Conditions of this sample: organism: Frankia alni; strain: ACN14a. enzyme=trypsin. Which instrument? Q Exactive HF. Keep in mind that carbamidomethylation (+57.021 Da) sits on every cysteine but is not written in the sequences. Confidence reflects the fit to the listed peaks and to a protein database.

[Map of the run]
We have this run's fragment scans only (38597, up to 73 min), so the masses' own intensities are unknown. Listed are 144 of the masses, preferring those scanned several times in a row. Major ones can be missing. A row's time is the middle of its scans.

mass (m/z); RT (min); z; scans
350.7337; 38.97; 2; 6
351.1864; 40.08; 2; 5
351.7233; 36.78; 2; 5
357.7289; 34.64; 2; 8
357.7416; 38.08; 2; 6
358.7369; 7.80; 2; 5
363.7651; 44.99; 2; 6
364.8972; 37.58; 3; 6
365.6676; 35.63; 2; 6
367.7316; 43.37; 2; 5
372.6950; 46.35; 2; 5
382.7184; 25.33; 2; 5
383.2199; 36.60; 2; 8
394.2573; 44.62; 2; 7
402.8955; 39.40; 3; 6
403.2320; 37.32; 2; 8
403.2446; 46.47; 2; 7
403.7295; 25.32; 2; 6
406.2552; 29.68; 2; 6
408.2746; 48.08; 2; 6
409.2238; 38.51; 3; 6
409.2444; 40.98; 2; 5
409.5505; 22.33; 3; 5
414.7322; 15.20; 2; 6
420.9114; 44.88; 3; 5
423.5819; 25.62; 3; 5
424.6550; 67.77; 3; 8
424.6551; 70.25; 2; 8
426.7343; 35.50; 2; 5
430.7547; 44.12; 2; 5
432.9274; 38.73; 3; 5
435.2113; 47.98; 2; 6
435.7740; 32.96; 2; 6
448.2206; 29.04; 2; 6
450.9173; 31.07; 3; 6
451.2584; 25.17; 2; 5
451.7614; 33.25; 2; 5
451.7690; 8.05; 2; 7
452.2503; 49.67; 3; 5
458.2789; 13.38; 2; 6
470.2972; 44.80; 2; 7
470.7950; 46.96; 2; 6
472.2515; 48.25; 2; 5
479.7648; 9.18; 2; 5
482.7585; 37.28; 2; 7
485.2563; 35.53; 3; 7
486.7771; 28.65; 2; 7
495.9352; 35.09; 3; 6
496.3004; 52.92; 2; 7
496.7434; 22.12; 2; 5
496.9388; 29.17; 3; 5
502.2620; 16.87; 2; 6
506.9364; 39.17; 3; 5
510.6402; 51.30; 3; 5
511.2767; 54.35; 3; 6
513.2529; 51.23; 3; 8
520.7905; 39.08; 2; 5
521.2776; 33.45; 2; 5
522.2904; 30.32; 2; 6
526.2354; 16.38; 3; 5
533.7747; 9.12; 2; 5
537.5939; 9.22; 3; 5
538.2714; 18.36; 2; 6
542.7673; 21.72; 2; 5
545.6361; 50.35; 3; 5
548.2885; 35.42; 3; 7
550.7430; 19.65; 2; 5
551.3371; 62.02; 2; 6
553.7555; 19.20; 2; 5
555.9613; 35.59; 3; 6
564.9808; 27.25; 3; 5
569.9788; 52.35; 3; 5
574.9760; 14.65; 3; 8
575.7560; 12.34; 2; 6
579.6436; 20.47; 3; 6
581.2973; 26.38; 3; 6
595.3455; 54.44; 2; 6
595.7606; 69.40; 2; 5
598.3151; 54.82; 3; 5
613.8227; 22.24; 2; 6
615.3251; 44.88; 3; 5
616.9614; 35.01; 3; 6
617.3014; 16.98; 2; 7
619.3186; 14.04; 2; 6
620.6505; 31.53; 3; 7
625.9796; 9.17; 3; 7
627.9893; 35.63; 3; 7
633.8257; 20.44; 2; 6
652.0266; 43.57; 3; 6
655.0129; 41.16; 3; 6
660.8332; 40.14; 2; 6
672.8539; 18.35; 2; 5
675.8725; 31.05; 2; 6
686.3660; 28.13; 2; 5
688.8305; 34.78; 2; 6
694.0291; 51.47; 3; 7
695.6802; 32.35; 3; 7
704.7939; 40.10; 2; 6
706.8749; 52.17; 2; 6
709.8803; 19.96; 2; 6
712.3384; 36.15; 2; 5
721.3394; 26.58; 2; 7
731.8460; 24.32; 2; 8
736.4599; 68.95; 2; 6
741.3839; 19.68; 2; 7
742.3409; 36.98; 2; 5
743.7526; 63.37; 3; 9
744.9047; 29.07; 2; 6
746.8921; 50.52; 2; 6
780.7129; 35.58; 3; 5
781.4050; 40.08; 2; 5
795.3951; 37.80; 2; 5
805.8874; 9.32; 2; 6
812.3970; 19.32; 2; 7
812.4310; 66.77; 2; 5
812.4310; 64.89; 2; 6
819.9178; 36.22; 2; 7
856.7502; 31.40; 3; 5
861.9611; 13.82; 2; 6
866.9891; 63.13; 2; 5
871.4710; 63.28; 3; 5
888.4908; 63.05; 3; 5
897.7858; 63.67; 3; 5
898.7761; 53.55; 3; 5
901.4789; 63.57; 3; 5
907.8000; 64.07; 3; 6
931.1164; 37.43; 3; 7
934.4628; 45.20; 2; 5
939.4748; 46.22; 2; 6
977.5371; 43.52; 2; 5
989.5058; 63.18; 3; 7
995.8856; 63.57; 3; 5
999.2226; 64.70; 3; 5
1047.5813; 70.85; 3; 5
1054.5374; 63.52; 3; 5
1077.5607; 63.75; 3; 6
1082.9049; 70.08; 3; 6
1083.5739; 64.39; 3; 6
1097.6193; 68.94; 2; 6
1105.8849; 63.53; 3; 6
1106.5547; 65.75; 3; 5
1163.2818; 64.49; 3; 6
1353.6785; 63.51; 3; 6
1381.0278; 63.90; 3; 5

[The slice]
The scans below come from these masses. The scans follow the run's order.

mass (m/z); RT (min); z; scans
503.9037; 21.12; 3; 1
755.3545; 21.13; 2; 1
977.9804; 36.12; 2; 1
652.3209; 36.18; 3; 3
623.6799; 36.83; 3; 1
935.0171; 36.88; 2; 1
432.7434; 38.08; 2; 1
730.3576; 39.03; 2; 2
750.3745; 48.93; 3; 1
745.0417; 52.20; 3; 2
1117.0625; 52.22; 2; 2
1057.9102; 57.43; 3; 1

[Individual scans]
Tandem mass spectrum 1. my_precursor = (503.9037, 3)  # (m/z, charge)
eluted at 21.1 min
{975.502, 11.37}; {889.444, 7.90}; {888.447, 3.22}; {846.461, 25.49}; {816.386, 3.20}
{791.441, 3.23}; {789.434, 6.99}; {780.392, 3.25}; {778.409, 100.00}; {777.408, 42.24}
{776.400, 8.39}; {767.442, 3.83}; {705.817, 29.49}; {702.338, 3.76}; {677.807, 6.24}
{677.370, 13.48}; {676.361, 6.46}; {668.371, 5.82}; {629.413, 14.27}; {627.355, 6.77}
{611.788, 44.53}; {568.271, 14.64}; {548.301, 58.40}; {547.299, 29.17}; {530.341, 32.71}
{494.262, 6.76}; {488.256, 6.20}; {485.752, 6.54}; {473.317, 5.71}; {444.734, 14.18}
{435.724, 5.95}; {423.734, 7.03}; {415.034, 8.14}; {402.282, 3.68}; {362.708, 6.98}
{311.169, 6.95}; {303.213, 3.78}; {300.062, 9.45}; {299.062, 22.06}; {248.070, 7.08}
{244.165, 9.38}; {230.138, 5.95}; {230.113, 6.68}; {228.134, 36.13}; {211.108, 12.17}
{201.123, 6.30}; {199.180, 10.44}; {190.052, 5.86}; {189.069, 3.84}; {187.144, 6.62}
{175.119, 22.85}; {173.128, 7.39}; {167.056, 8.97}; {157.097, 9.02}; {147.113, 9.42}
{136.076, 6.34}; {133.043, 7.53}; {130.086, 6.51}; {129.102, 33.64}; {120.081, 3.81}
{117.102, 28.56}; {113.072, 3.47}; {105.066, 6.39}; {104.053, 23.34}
Possible sequences:
- VGMSCEGCVGAVKR: confident
Peak annotations: 104.053 [imm(M)], 129.102 [a2], 133.043 [imm(C(cam))], 157.097 [b2], 175.119 [y1], 228.134 [internal VGA], 303.213 [y2], 402.282 [y3], 423.734 [y8++], 473.317 [y4], 488.256 [y9++], 530.341 [y5], 568.271 [y10++], 611.788 [y11++], 629.413 [y6], 705.817 [y13++], 789.434 [y7], 846.461 [y8], 975.502 [y9]

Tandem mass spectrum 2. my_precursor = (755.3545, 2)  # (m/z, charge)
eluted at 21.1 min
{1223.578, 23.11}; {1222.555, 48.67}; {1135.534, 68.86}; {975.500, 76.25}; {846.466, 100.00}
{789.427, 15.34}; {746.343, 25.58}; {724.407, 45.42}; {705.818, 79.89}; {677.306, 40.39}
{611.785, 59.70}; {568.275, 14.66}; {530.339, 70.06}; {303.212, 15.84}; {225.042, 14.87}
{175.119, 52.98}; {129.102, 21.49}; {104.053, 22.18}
The same neutral mass as scan 1, in a different charge state and at about the same time. Recurring here: that scan's y1, y2, y5, y8, y9, y10++, y11++ and y13++.
Possible sequences:
- VGMSCEGCVGAVKR: confident
Peak annotations: 104.053 [imm(M)], 129.102 [a2], 175.119 [y1], 303.212 [y2], 530.339 [y5], 568.275 [y10++], 611.785 [y11++], 677.306 [y12++], 705.818 [y13++], 746.343 [p-H2O++], 846.466 [y8], 975.500 [y9], 1135.534 [y10], 1222.555 [y11]

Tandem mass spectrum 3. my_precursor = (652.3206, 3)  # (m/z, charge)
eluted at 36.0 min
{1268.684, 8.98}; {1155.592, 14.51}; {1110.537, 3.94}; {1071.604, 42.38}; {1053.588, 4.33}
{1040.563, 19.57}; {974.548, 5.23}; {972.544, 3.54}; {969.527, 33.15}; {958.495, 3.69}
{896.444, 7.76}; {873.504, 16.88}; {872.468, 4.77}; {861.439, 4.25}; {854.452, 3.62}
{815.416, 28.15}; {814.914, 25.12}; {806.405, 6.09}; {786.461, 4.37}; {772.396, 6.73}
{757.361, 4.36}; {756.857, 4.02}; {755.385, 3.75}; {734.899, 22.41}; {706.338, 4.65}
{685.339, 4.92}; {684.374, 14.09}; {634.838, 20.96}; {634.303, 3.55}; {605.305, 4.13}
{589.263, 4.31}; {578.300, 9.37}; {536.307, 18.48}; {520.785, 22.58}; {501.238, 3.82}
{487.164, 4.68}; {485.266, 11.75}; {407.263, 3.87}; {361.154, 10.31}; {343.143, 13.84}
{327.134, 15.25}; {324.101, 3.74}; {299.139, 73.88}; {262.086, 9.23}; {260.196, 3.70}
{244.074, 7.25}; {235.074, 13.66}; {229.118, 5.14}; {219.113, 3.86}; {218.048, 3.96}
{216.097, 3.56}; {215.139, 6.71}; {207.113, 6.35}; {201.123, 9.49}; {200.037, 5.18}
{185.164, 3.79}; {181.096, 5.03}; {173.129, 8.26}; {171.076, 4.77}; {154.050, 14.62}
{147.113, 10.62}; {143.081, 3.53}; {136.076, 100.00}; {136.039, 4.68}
Possible sequences:
- YYCTVIDAPGHRDFIK: confident
Peak annotations: 136.076 [imm(Y)], 147.113 [y1], 173.129 [internal TV-CO], 201.123 [internal TV], 229.118 [internal ID], 244.074 [internal CT-H2O], 260.196 [y2], 262.086 [internal CT], 299.139 [a2], 324.101 [internal YC], 327.134 [b2], 343.143 [internal CTV-H2O], 361.154 [internal CTV], 407.263 [y3], 485.266 [y8++], 487.164 [b3], 520.785 [y9++], 578.300 [y10++], 634.838 [y11++], 684.374 [y12++], 734.899 [y13++], 806.405 [y14-NH3++], 814.914 [y14++], 815.416 [y14++ M+1], 872.468 [y7], 896.444 [y15++], 969.527 [y8], 1040.563 [y9], 1155.592 [y10], 1268.684 [y11]

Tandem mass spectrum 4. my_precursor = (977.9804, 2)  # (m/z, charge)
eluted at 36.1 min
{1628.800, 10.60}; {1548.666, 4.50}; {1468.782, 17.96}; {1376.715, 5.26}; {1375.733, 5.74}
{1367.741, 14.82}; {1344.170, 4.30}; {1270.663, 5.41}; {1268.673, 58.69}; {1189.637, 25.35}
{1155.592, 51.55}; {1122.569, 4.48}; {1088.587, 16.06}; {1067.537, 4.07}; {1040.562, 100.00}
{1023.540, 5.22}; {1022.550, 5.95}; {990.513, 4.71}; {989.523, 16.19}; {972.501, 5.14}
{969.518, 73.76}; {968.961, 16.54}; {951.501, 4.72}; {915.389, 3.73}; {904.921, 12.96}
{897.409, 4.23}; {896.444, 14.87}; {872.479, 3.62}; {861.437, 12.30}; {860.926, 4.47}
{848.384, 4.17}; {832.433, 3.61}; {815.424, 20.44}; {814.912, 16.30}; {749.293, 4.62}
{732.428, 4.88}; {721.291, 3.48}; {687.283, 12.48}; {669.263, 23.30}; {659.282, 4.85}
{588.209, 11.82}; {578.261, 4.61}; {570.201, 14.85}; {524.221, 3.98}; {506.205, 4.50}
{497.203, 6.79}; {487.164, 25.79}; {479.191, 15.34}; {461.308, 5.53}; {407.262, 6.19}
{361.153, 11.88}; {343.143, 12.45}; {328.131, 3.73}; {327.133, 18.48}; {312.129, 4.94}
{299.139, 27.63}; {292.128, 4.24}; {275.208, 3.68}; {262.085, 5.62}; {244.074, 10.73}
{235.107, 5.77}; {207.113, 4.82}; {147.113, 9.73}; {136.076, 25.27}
Same neutral mass as scan 3, in a different charge state and at about the same time. The peaks in common include scan 3's y3, y7, y8, y9, y10, y11, y14++ and y15++.
Possible sequences:
- YYCTVIDAPGHRDFIK: confident
Peak annotations: 136.076 [imm(Y)], 147.113 [y1], 244.074 [internal CT-H2O], 262.085 [internal CT], 299.139 [a2], 327.133 [b2], 343.143 [internal CTV-H2O], 361.153 [internal CTV], 407.262 [y3], 487.164 [b3], 570.201 [b4-H2O], 588.209 [b4], 659.282 [a5], 669.263 [b5-H2O], 687.283 [b5], 814.912 [y14++], 848.384 [b14++], 872.479 [y7], 896.444 [y15++], 904.921 [b15++], 915.389 [b7], 951.501 [y8-H2O], 968.961 [p-H2O++], 969.518 [y8], 1022.550 [y9-H2O], 1023.540 [y9-NH3], 1040.562 [y9], 1155.592 [y10], 1268.673 [y11], 1367.741 [y12], 1468.782 [y13], 1548.666 [b13], 1628.800 [y14]

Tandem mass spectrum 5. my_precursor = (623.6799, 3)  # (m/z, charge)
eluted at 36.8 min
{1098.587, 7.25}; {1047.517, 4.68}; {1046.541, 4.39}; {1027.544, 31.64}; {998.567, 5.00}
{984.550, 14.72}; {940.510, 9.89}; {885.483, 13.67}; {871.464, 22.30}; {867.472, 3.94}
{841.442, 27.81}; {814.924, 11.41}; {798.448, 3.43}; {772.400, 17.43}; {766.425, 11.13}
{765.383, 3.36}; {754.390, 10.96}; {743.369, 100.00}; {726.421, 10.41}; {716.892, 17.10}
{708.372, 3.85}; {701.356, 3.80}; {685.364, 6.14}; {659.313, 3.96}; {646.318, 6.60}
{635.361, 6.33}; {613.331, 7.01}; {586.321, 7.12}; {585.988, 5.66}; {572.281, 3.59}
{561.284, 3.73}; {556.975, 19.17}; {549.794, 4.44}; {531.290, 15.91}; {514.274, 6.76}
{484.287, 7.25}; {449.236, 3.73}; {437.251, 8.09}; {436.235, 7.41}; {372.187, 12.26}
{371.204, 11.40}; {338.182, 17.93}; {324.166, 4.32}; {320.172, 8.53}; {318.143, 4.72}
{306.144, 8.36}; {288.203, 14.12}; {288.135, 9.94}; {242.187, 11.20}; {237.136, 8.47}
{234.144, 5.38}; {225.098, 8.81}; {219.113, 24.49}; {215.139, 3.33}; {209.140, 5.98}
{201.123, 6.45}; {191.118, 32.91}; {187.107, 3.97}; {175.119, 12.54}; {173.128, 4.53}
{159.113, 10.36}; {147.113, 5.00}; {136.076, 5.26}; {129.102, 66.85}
Possible sequences:
- LSHVYTAILKPDNE(me)VR: probable
Peak annotations: 136.076 [imm(Y)], 173.128 [a2], 175.119 [y1], 201.123 [b2], 209.140 [internal HV-CO], 225.098 [internal SH], 237.136 [internal HV], 242.187 [internal LK], 320.172 [b3-H2O], 324.166 [internal SHV], 338.182 [b3], 372.187 [y6++], 436.235 [y7++], 437.251 [b4], 449.236 [internal YTAI], 531.290 [y4], 556.975 [y14+++], 585.988 [y15+++], 586.321 [y15+++ M+1], 635.361 [y11++], 646.318 [y5], 701.356 [b6], 716.892 [y12++], 743.369 [y6], 754.390 [b7-H2O], 766.425 [y13++], 772.400 [b7], 867.472 [b8-H2O], 871.464 [y7], 885.483 [b8], 984.550 [y8], 998.567 [b9]

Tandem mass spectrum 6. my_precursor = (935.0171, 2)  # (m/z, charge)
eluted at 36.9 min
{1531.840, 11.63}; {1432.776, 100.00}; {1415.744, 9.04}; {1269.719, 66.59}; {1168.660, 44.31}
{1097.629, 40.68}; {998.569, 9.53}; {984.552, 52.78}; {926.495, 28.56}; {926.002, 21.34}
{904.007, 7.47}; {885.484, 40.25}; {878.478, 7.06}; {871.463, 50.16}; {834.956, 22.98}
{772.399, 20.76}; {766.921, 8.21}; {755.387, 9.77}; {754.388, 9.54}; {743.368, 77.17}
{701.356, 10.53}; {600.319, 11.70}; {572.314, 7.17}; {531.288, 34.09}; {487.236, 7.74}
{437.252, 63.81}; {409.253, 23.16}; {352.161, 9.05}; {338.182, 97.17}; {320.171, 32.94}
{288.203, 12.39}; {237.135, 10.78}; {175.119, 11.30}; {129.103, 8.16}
The same neutral mass as scan 5, at another charge and at about the same time. The peaks in common include scan 5's b7, b8, b9, y1, y4, y6, y7 and y8.
Possible sequences:
- LSHVYTAILKPDNE(me)VR: likely
- LSHVYTAILKPDNEVR(me): unlikely
Positional isomers that this scan does not fully resolve.
Peak annotations (first sequence): 175.119 [y1], 237.135 [internal HV], 320.171 [b3-H2O], 338.182 [b3], 409.253 [a4], 437.252 [b4], 531.288 [y4], 600.319 [b5], 701.356 [b6], 743.368 [y6], 754.388 [b7-H2O], 772.399 [b7], 834.956 [y14++], 871.463 [y7], 878.478 [y15++], 885.484 [b8], 926.002 [p-H2O++], 926.495 [p-NH3++], 984.552 [y8], 998.569 [b9], 1097.629 [y9], 1168.660 [y10], 1269.719 [y11], 1415.744 [y12-NH3], 1432.776 [y12], 1531.840 [y13]

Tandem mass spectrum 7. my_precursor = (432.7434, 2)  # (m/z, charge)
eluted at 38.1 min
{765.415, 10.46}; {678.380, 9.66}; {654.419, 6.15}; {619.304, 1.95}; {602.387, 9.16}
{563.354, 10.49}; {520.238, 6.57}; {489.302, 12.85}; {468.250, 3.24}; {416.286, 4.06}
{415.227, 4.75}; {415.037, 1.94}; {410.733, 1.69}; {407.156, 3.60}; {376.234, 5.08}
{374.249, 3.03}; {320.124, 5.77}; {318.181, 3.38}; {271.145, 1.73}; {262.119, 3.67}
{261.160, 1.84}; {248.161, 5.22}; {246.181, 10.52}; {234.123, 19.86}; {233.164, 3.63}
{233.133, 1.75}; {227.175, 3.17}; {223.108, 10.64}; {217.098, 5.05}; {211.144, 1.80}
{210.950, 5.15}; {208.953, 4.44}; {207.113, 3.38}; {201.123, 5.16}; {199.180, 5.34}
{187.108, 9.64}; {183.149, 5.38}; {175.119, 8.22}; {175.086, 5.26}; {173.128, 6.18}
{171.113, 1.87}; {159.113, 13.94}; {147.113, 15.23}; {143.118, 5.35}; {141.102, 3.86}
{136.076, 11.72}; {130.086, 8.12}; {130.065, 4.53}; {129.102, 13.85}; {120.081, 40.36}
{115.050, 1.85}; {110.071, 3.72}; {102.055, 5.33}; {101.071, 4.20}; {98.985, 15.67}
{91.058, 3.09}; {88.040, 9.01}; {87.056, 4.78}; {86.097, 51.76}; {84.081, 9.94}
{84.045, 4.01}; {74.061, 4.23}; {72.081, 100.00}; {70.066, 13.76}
Possible sequences:
- VSDFGLVK: confident
Peak annotations: 72.081 [imm(V)], 84.081 [imm(K-NH3)], 86.097 [imm(L/I)], 88.040 [imm(D)], 120.081 [imm(F)], 129.102 [y1-H2O], 130.086 [y1-NH3], 143.118 [internal GL-CO], 147.113 [y1], 159.113 [a2], 171.113 [internal GL], 187.108 [b2], 246.181 [y2], 318.181 [internal FGL], 320.124 [internal DFG], 407.156 [internal SDFG], 416.286 [y4], 563.354 [y5], 619.304 [b6], 678.380 [y6], 765.415 [y7]

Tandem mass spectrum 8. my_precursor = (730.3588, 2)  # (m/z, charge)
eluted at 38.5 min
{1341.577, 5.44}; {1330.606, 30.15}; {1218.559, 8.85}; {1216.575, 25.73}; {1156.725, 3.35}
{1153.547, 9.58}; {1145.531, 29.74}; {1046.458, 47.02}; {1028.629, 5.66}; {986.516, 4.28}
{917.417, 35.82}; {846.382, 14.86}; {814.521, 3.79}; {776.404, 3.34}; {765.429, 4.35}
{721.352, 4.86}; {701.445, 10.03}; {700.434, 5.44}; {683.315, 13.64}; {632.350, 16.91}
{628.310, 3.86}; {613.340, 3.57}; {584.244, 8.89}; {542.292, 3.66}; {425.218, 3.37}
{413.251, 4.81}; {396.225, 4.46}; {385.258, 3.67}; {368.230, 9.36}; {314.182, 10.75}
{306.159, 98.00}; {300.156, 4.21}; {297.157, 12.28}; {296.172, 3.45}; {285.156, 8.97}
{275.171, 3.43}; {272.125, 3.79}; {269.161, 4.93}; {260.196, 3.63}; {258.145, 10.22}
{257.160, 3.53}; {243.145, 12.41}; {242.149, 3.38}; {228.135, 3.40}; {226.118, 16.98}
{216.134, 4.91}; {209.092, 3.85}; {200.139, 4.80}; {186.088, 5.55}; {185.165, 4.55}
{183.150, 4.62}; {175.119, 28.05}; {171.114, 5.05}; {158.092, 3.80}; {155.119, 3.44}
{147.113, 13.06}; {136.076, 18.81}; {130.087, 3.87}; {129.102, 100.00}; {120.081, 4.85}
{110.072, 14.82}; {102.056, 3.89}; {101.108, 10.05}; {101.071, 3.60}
Possible sequences:
- KNAVEAYVYDMR via the M+1 peak: confident
Peak annotations: 101.108 [a1], 102.056 [imm(E)], 136.076 [imm(Y)], 158.092 [y1-NH3], 171.114 [internal AV], 175.119 [y1], 186.088 [internal NA], 226.118 [b2-NH3], 243.145 [b2], 285.156 [internal NAV], 296.172 [b3-H2O], 297.157 [b3-NH3], 300.156 [internal AVE], 306.159 [y2], 314.182 [b3], 385.258 [a4], 396.225 [b4-NH3], 413.251 [b4], 542.292 [b5], 584.244 [y4], 683.315 [y5], 846.382 [y6], 917.417 [y7], 1046.458 [y8], 1145.531 [y9], 1153.547 [b10], 1216.575 [y10], 1330.606 [y11]

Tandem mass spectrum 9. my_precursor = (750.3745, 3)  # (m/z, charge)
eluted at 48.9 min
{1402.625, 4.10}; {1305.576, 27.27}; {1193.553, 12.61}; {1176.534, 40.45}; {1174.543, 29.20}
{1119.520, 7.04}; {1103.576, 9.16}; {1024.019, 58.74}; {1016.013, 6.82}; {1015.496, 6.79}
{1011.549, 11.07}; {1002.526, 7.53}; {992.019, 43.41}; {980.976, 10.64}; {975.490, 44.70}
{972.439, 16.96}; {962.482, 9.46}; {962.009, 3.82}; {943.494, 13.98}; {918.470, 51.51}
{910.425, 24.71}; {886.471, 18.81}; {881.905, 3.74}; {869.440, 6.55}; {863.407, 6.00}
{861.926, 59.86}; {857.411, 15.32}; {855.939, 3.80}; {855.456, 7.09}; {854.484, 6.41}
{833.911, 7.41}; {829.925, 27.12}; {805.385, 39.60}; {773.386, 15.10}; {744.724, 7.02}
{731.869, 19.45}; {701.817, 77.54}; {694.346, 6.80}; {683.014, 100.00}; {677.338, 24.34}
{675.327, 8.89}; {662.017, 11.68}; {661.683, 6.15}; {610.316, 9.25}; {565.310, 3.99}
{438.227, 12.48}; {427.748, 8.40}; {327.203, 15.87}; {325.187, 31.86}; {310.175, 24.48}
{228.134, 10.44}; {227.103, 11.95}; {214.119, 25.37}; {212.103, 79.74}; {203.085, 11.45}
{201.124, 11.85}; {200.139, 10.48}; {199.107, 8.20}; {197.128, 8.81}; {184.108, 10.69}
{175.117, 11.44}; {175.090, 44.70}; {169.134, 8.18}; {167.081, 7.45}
Possible sequences:
- AMPNILM(ox)LRPADGNETAGAYK: confident
Peak annotations: 175.090 [a2], 203.085 [b2], 310.175 [y2], 325.187 [internal PNI], 610.316 [y6], 675.327 [y13++], 683.014 [y19+++], 731.869 [y14++], 773.386 [y15-CH4SO++], 805.385 [y15++], 829.925 [y16-CH4SO++], 861.926 [y16++], 886.471 [y17-CH4SO++], 910.425 [y9], 918.470 [y17++], 943.494 [y18-CH4SO++], 975.490 [y18++], 992.019 [y19-CH4SO++], 1015.496 [y19-NH3++], 1024.019 [y19++], 1193.553 [y12]
Looks chimeric with: VPEGFDYELYNR [z=2] - 175.117 [y1], 197.128 [b2], 565.310 [y4], 694.346 [y5], 857.411 [y6], 972.439 [y7], 1176.534 [y9], 1305.576 [y10], 1402.625 [y11]

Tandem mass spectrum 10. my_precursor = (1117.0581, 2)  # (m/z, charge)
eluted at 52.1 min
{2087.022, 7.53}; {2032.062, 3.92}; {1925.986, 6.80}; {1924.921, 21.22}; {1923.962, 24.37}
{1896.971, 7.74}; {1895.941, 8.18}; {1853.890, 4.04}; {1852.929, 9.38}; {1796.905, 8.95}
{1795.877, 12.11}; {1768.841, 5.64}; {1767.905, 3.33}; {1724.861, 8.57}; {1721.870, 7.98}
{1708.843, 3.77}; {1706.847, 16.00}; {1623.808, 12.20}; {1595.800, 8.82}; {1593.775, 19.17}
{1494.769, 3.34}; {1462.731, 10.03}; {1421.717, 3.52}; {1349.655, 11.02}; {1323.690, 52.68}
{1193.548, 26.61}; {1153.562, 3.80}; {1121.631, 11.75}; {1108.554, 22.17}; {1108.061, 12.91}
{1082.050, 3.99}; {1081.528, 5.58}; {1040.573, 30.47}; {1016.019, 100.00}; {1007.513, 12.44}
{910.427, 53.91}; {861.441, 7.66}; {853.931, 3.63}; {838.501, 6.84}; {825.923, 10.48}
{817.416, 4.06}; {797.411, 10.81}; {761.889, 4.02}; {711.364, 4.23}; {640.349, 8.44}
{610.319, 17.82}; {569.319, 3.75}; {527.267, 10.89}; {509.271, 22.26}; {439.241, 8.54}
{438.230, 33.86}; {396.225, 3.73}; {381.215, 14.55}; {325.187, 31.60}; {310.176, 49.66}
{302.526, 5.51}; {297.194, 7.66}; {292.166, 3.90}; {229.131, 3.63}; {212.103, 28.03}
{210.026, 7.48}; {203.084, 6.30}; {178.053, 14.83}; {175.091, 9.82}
Against scan 9, the neutral mass is about 16.00 Da lighter. Recurring here: scan 9's b2, y2, y6, y9 and y12. Shifted by that mass, divided by the ion's charge: that scan's y16++ to 853.931, y19++ to 1016.019.
Possible sequences:
- AMPNILMLRPADGNETAGAYK: confident
Peak annotations: 175.091 [a2], 203.084 [b2], 212.103 [internal PN], 292.166 [y2-H2O], 310.176 [y2], 325.187 [internal PNI], 381.215 [y3], 438.230 [y4], 509.271 [y5], 527.267 [b5], 569.319 [b10++], 610.319 [y6], 640.349 [b6], 853.931 [y16++], 910.427 [y9], 1007.513 [y19-NH3++], 1016.019 [y19++], 1040.573 [b9], 1081.528 [y20++], 1108.061 [p-H2O++], 1108.554 [p-NH3++], 1193.548 [y12], 1323.690 [b12], 1349.655 [y13], 1462.731 [y14], 1494.769 [b14], 1593.775 [y15], 1595.800 [a15], 1623.808 [b15], 1706.847 [y16], 1724.861 [b16], 1795.877 [b17], 1852.929 [b18], 1895.941 [a19], 1923.962 [b19], 2087.022 [b20]

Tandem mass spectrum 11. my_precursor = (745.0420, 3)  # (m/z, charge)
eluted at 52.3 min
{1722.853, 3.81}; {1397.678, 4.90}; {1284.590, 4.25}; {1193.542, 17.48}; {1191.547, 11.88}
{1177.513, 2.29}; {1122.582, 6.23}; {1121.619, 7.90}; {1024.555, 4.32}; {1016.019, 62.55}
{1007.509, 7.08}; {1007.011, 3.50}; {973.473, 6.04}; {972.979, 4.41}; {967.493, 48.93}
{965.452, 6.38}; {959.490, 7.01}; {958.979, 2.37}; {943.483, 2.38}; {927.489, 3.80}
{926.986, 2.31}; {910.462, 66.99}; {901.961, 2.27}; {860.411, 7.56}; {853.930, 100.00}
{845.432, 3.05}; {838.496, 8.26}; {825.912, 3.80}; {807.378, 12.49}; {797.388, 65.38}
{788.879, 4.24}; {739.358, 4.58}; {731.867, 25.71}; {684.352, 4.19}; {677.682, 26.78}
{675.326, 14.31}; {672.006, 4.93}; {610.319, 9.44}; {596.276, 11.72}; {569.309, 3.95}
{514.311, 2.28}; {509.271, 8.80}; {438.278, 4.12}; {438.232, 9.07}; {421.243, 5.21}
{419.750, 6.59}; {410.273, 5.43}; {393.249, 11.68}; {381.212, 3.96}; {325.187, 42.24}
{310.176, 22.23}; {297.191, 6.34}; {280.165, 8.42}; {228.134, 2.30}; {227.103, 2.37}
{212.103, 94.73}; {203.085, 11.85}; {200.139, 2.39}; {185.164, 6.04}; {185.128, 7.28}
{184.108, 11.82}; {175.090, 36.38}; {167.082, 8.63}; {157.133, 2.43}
The same neutral mass as scan 10, in a different charge state and at about the same time. The peaks in common include scan 10's y2, y3, y4, y5, y6, y12, y16++ and y19++.
Possible sequences:
- AMPNILMLRPADGNETAGAYK: confident
Peak annotations: 175.090 [a2], 184.108 [internal PN-CO], 200.139 [internal NI-CO], 203.085 [b2], 212.103 [internal PN], 228.134 [internal NI], 310.176 [y2], 325.187 [internal PNI], 381.212 [y3], 438.232 [y4], 438.278 [internal LRPA], 509.271 [y5], 569.309 [internal PNILM], 610.319 [y6], 675.326 [y13++], 677.682 [y19+++], 731.867 [y14++], 739.358 [y7], 788.879 [y15-NH3++], 797.388 [y15++], 853.930 [y16++], 901.961 [y17-NH3++], 958.979 [y18-NH3++], 967.493 [y18++], 1007.011 [y19-H2O++], 1007.509 [y19-NH3++], 1016.019 [y19++], 1193.542 [y12]

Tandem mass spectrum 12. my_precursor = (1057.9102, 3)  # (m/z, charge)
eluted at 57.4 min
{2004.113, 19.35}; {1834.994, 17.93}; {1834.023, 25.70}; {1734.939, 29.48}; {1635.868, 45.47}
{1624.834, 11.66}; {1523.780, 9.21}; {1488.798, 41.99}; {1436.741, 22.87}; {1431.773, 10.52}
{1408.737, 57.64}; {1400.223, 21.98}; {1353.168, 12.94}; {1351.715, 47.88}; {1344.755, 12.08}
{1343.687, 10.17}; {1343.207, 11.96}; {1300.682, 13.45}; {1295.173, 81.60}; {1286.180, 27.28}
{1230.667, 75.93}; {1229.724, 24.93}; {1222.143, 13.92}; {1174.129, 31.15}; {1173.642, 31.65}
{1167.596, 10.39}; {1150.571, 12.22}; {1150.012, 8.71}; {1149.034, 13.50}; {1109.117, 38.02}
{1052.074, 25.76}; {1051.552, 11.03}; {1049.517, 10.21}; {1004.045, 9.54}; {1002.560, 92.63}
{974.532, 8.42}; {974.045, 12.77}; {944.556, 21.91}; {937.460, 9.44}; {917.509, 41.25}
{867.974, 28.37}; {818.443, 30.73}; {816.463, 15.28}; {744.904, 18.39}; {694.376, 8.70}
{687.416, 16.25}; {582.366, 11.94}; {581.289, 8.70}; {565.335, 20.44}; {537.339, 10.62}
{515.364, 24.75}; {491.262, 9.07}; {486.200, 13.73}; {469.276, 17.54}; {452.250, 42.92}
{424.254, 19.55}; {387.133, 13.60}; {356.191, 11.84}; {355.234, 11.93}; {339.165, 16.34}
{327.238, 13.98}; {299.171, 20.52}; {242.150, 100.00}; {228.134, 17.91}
Possible sequences:
- GIALNLENENVGIVVFGSDTAIKEGDLVKR via the M+1 peak: confident
Peak annotations: 228.134 [internal LN], 242.150 [b3], 299.171 [internal ALN], 327.238 [a4], 355.234 [b4], 452.250 [b5-NH3], 469.276 [b5], 515.364 [y4], 565.335 [b6-NH3], 582.366 [b6], 687.416 [y6], 694.376 [b7-NH3], 744.904 [y14++], 816.463 [y7], 818.443 [y15++], 867.974 [y16++], 917.509 [y17++], 937.460 [b9-NH3], 944.556 [y8], 974.045 [y18++], 1002.560 [y19++], 1051.552 [p-H2O+++], 1052.074 [y20++], 1109.117 [y21++], 1150.571 [b11-NH3], 1167.596 [b11], 1173.642 [y22++], 1222.143 [y23-NH3++], 1229.724 [y11], 1230.667 [y23++], 1286.180 [y24-H2O++], 1295.173 [y24++], 1343.207 [y25-NH3++], 1344.755 [y12], 1351.715 [y25++], 1400.223 [y26-NH3++], 1408.737 [y26++], 1431.773 [y13], 1488.798 [y14], 1635.868 [y15], 1734.939 [y16], 1834.023 [y17], 2004.113 [y19]

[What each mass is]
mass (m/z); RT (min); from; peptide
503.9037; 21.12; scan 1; VGMSCEGCVGAVKR
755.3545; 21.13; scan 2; VGMSCEGCVGAVKR
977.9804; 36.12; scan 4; YYCTVIDAPGHRDFIK
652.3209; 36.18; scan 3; YYCTVIDAPGHRDFIK
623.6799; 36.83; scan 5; LSHVYTAILKPDNE(me)VR
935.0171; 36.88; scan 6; LSHVYTAILKPDNE(me)VR (site uncertain)
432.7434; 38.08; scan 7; VSDFGLVK
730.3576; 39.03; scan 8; KNAVEAYVYDMR via the M+1 peak
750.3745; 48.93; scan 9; AMPNILM(ox)LRPADGNETAGAYK
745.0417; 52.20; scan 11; AMPNILMLRPADGNETAGAYK
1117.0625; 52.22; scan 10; AMPNILMLRPADGNETAGAYK
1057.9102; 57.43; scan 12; GIALNLENENVGIVVFGSDTAIKEGDLVKR via the M+1 peak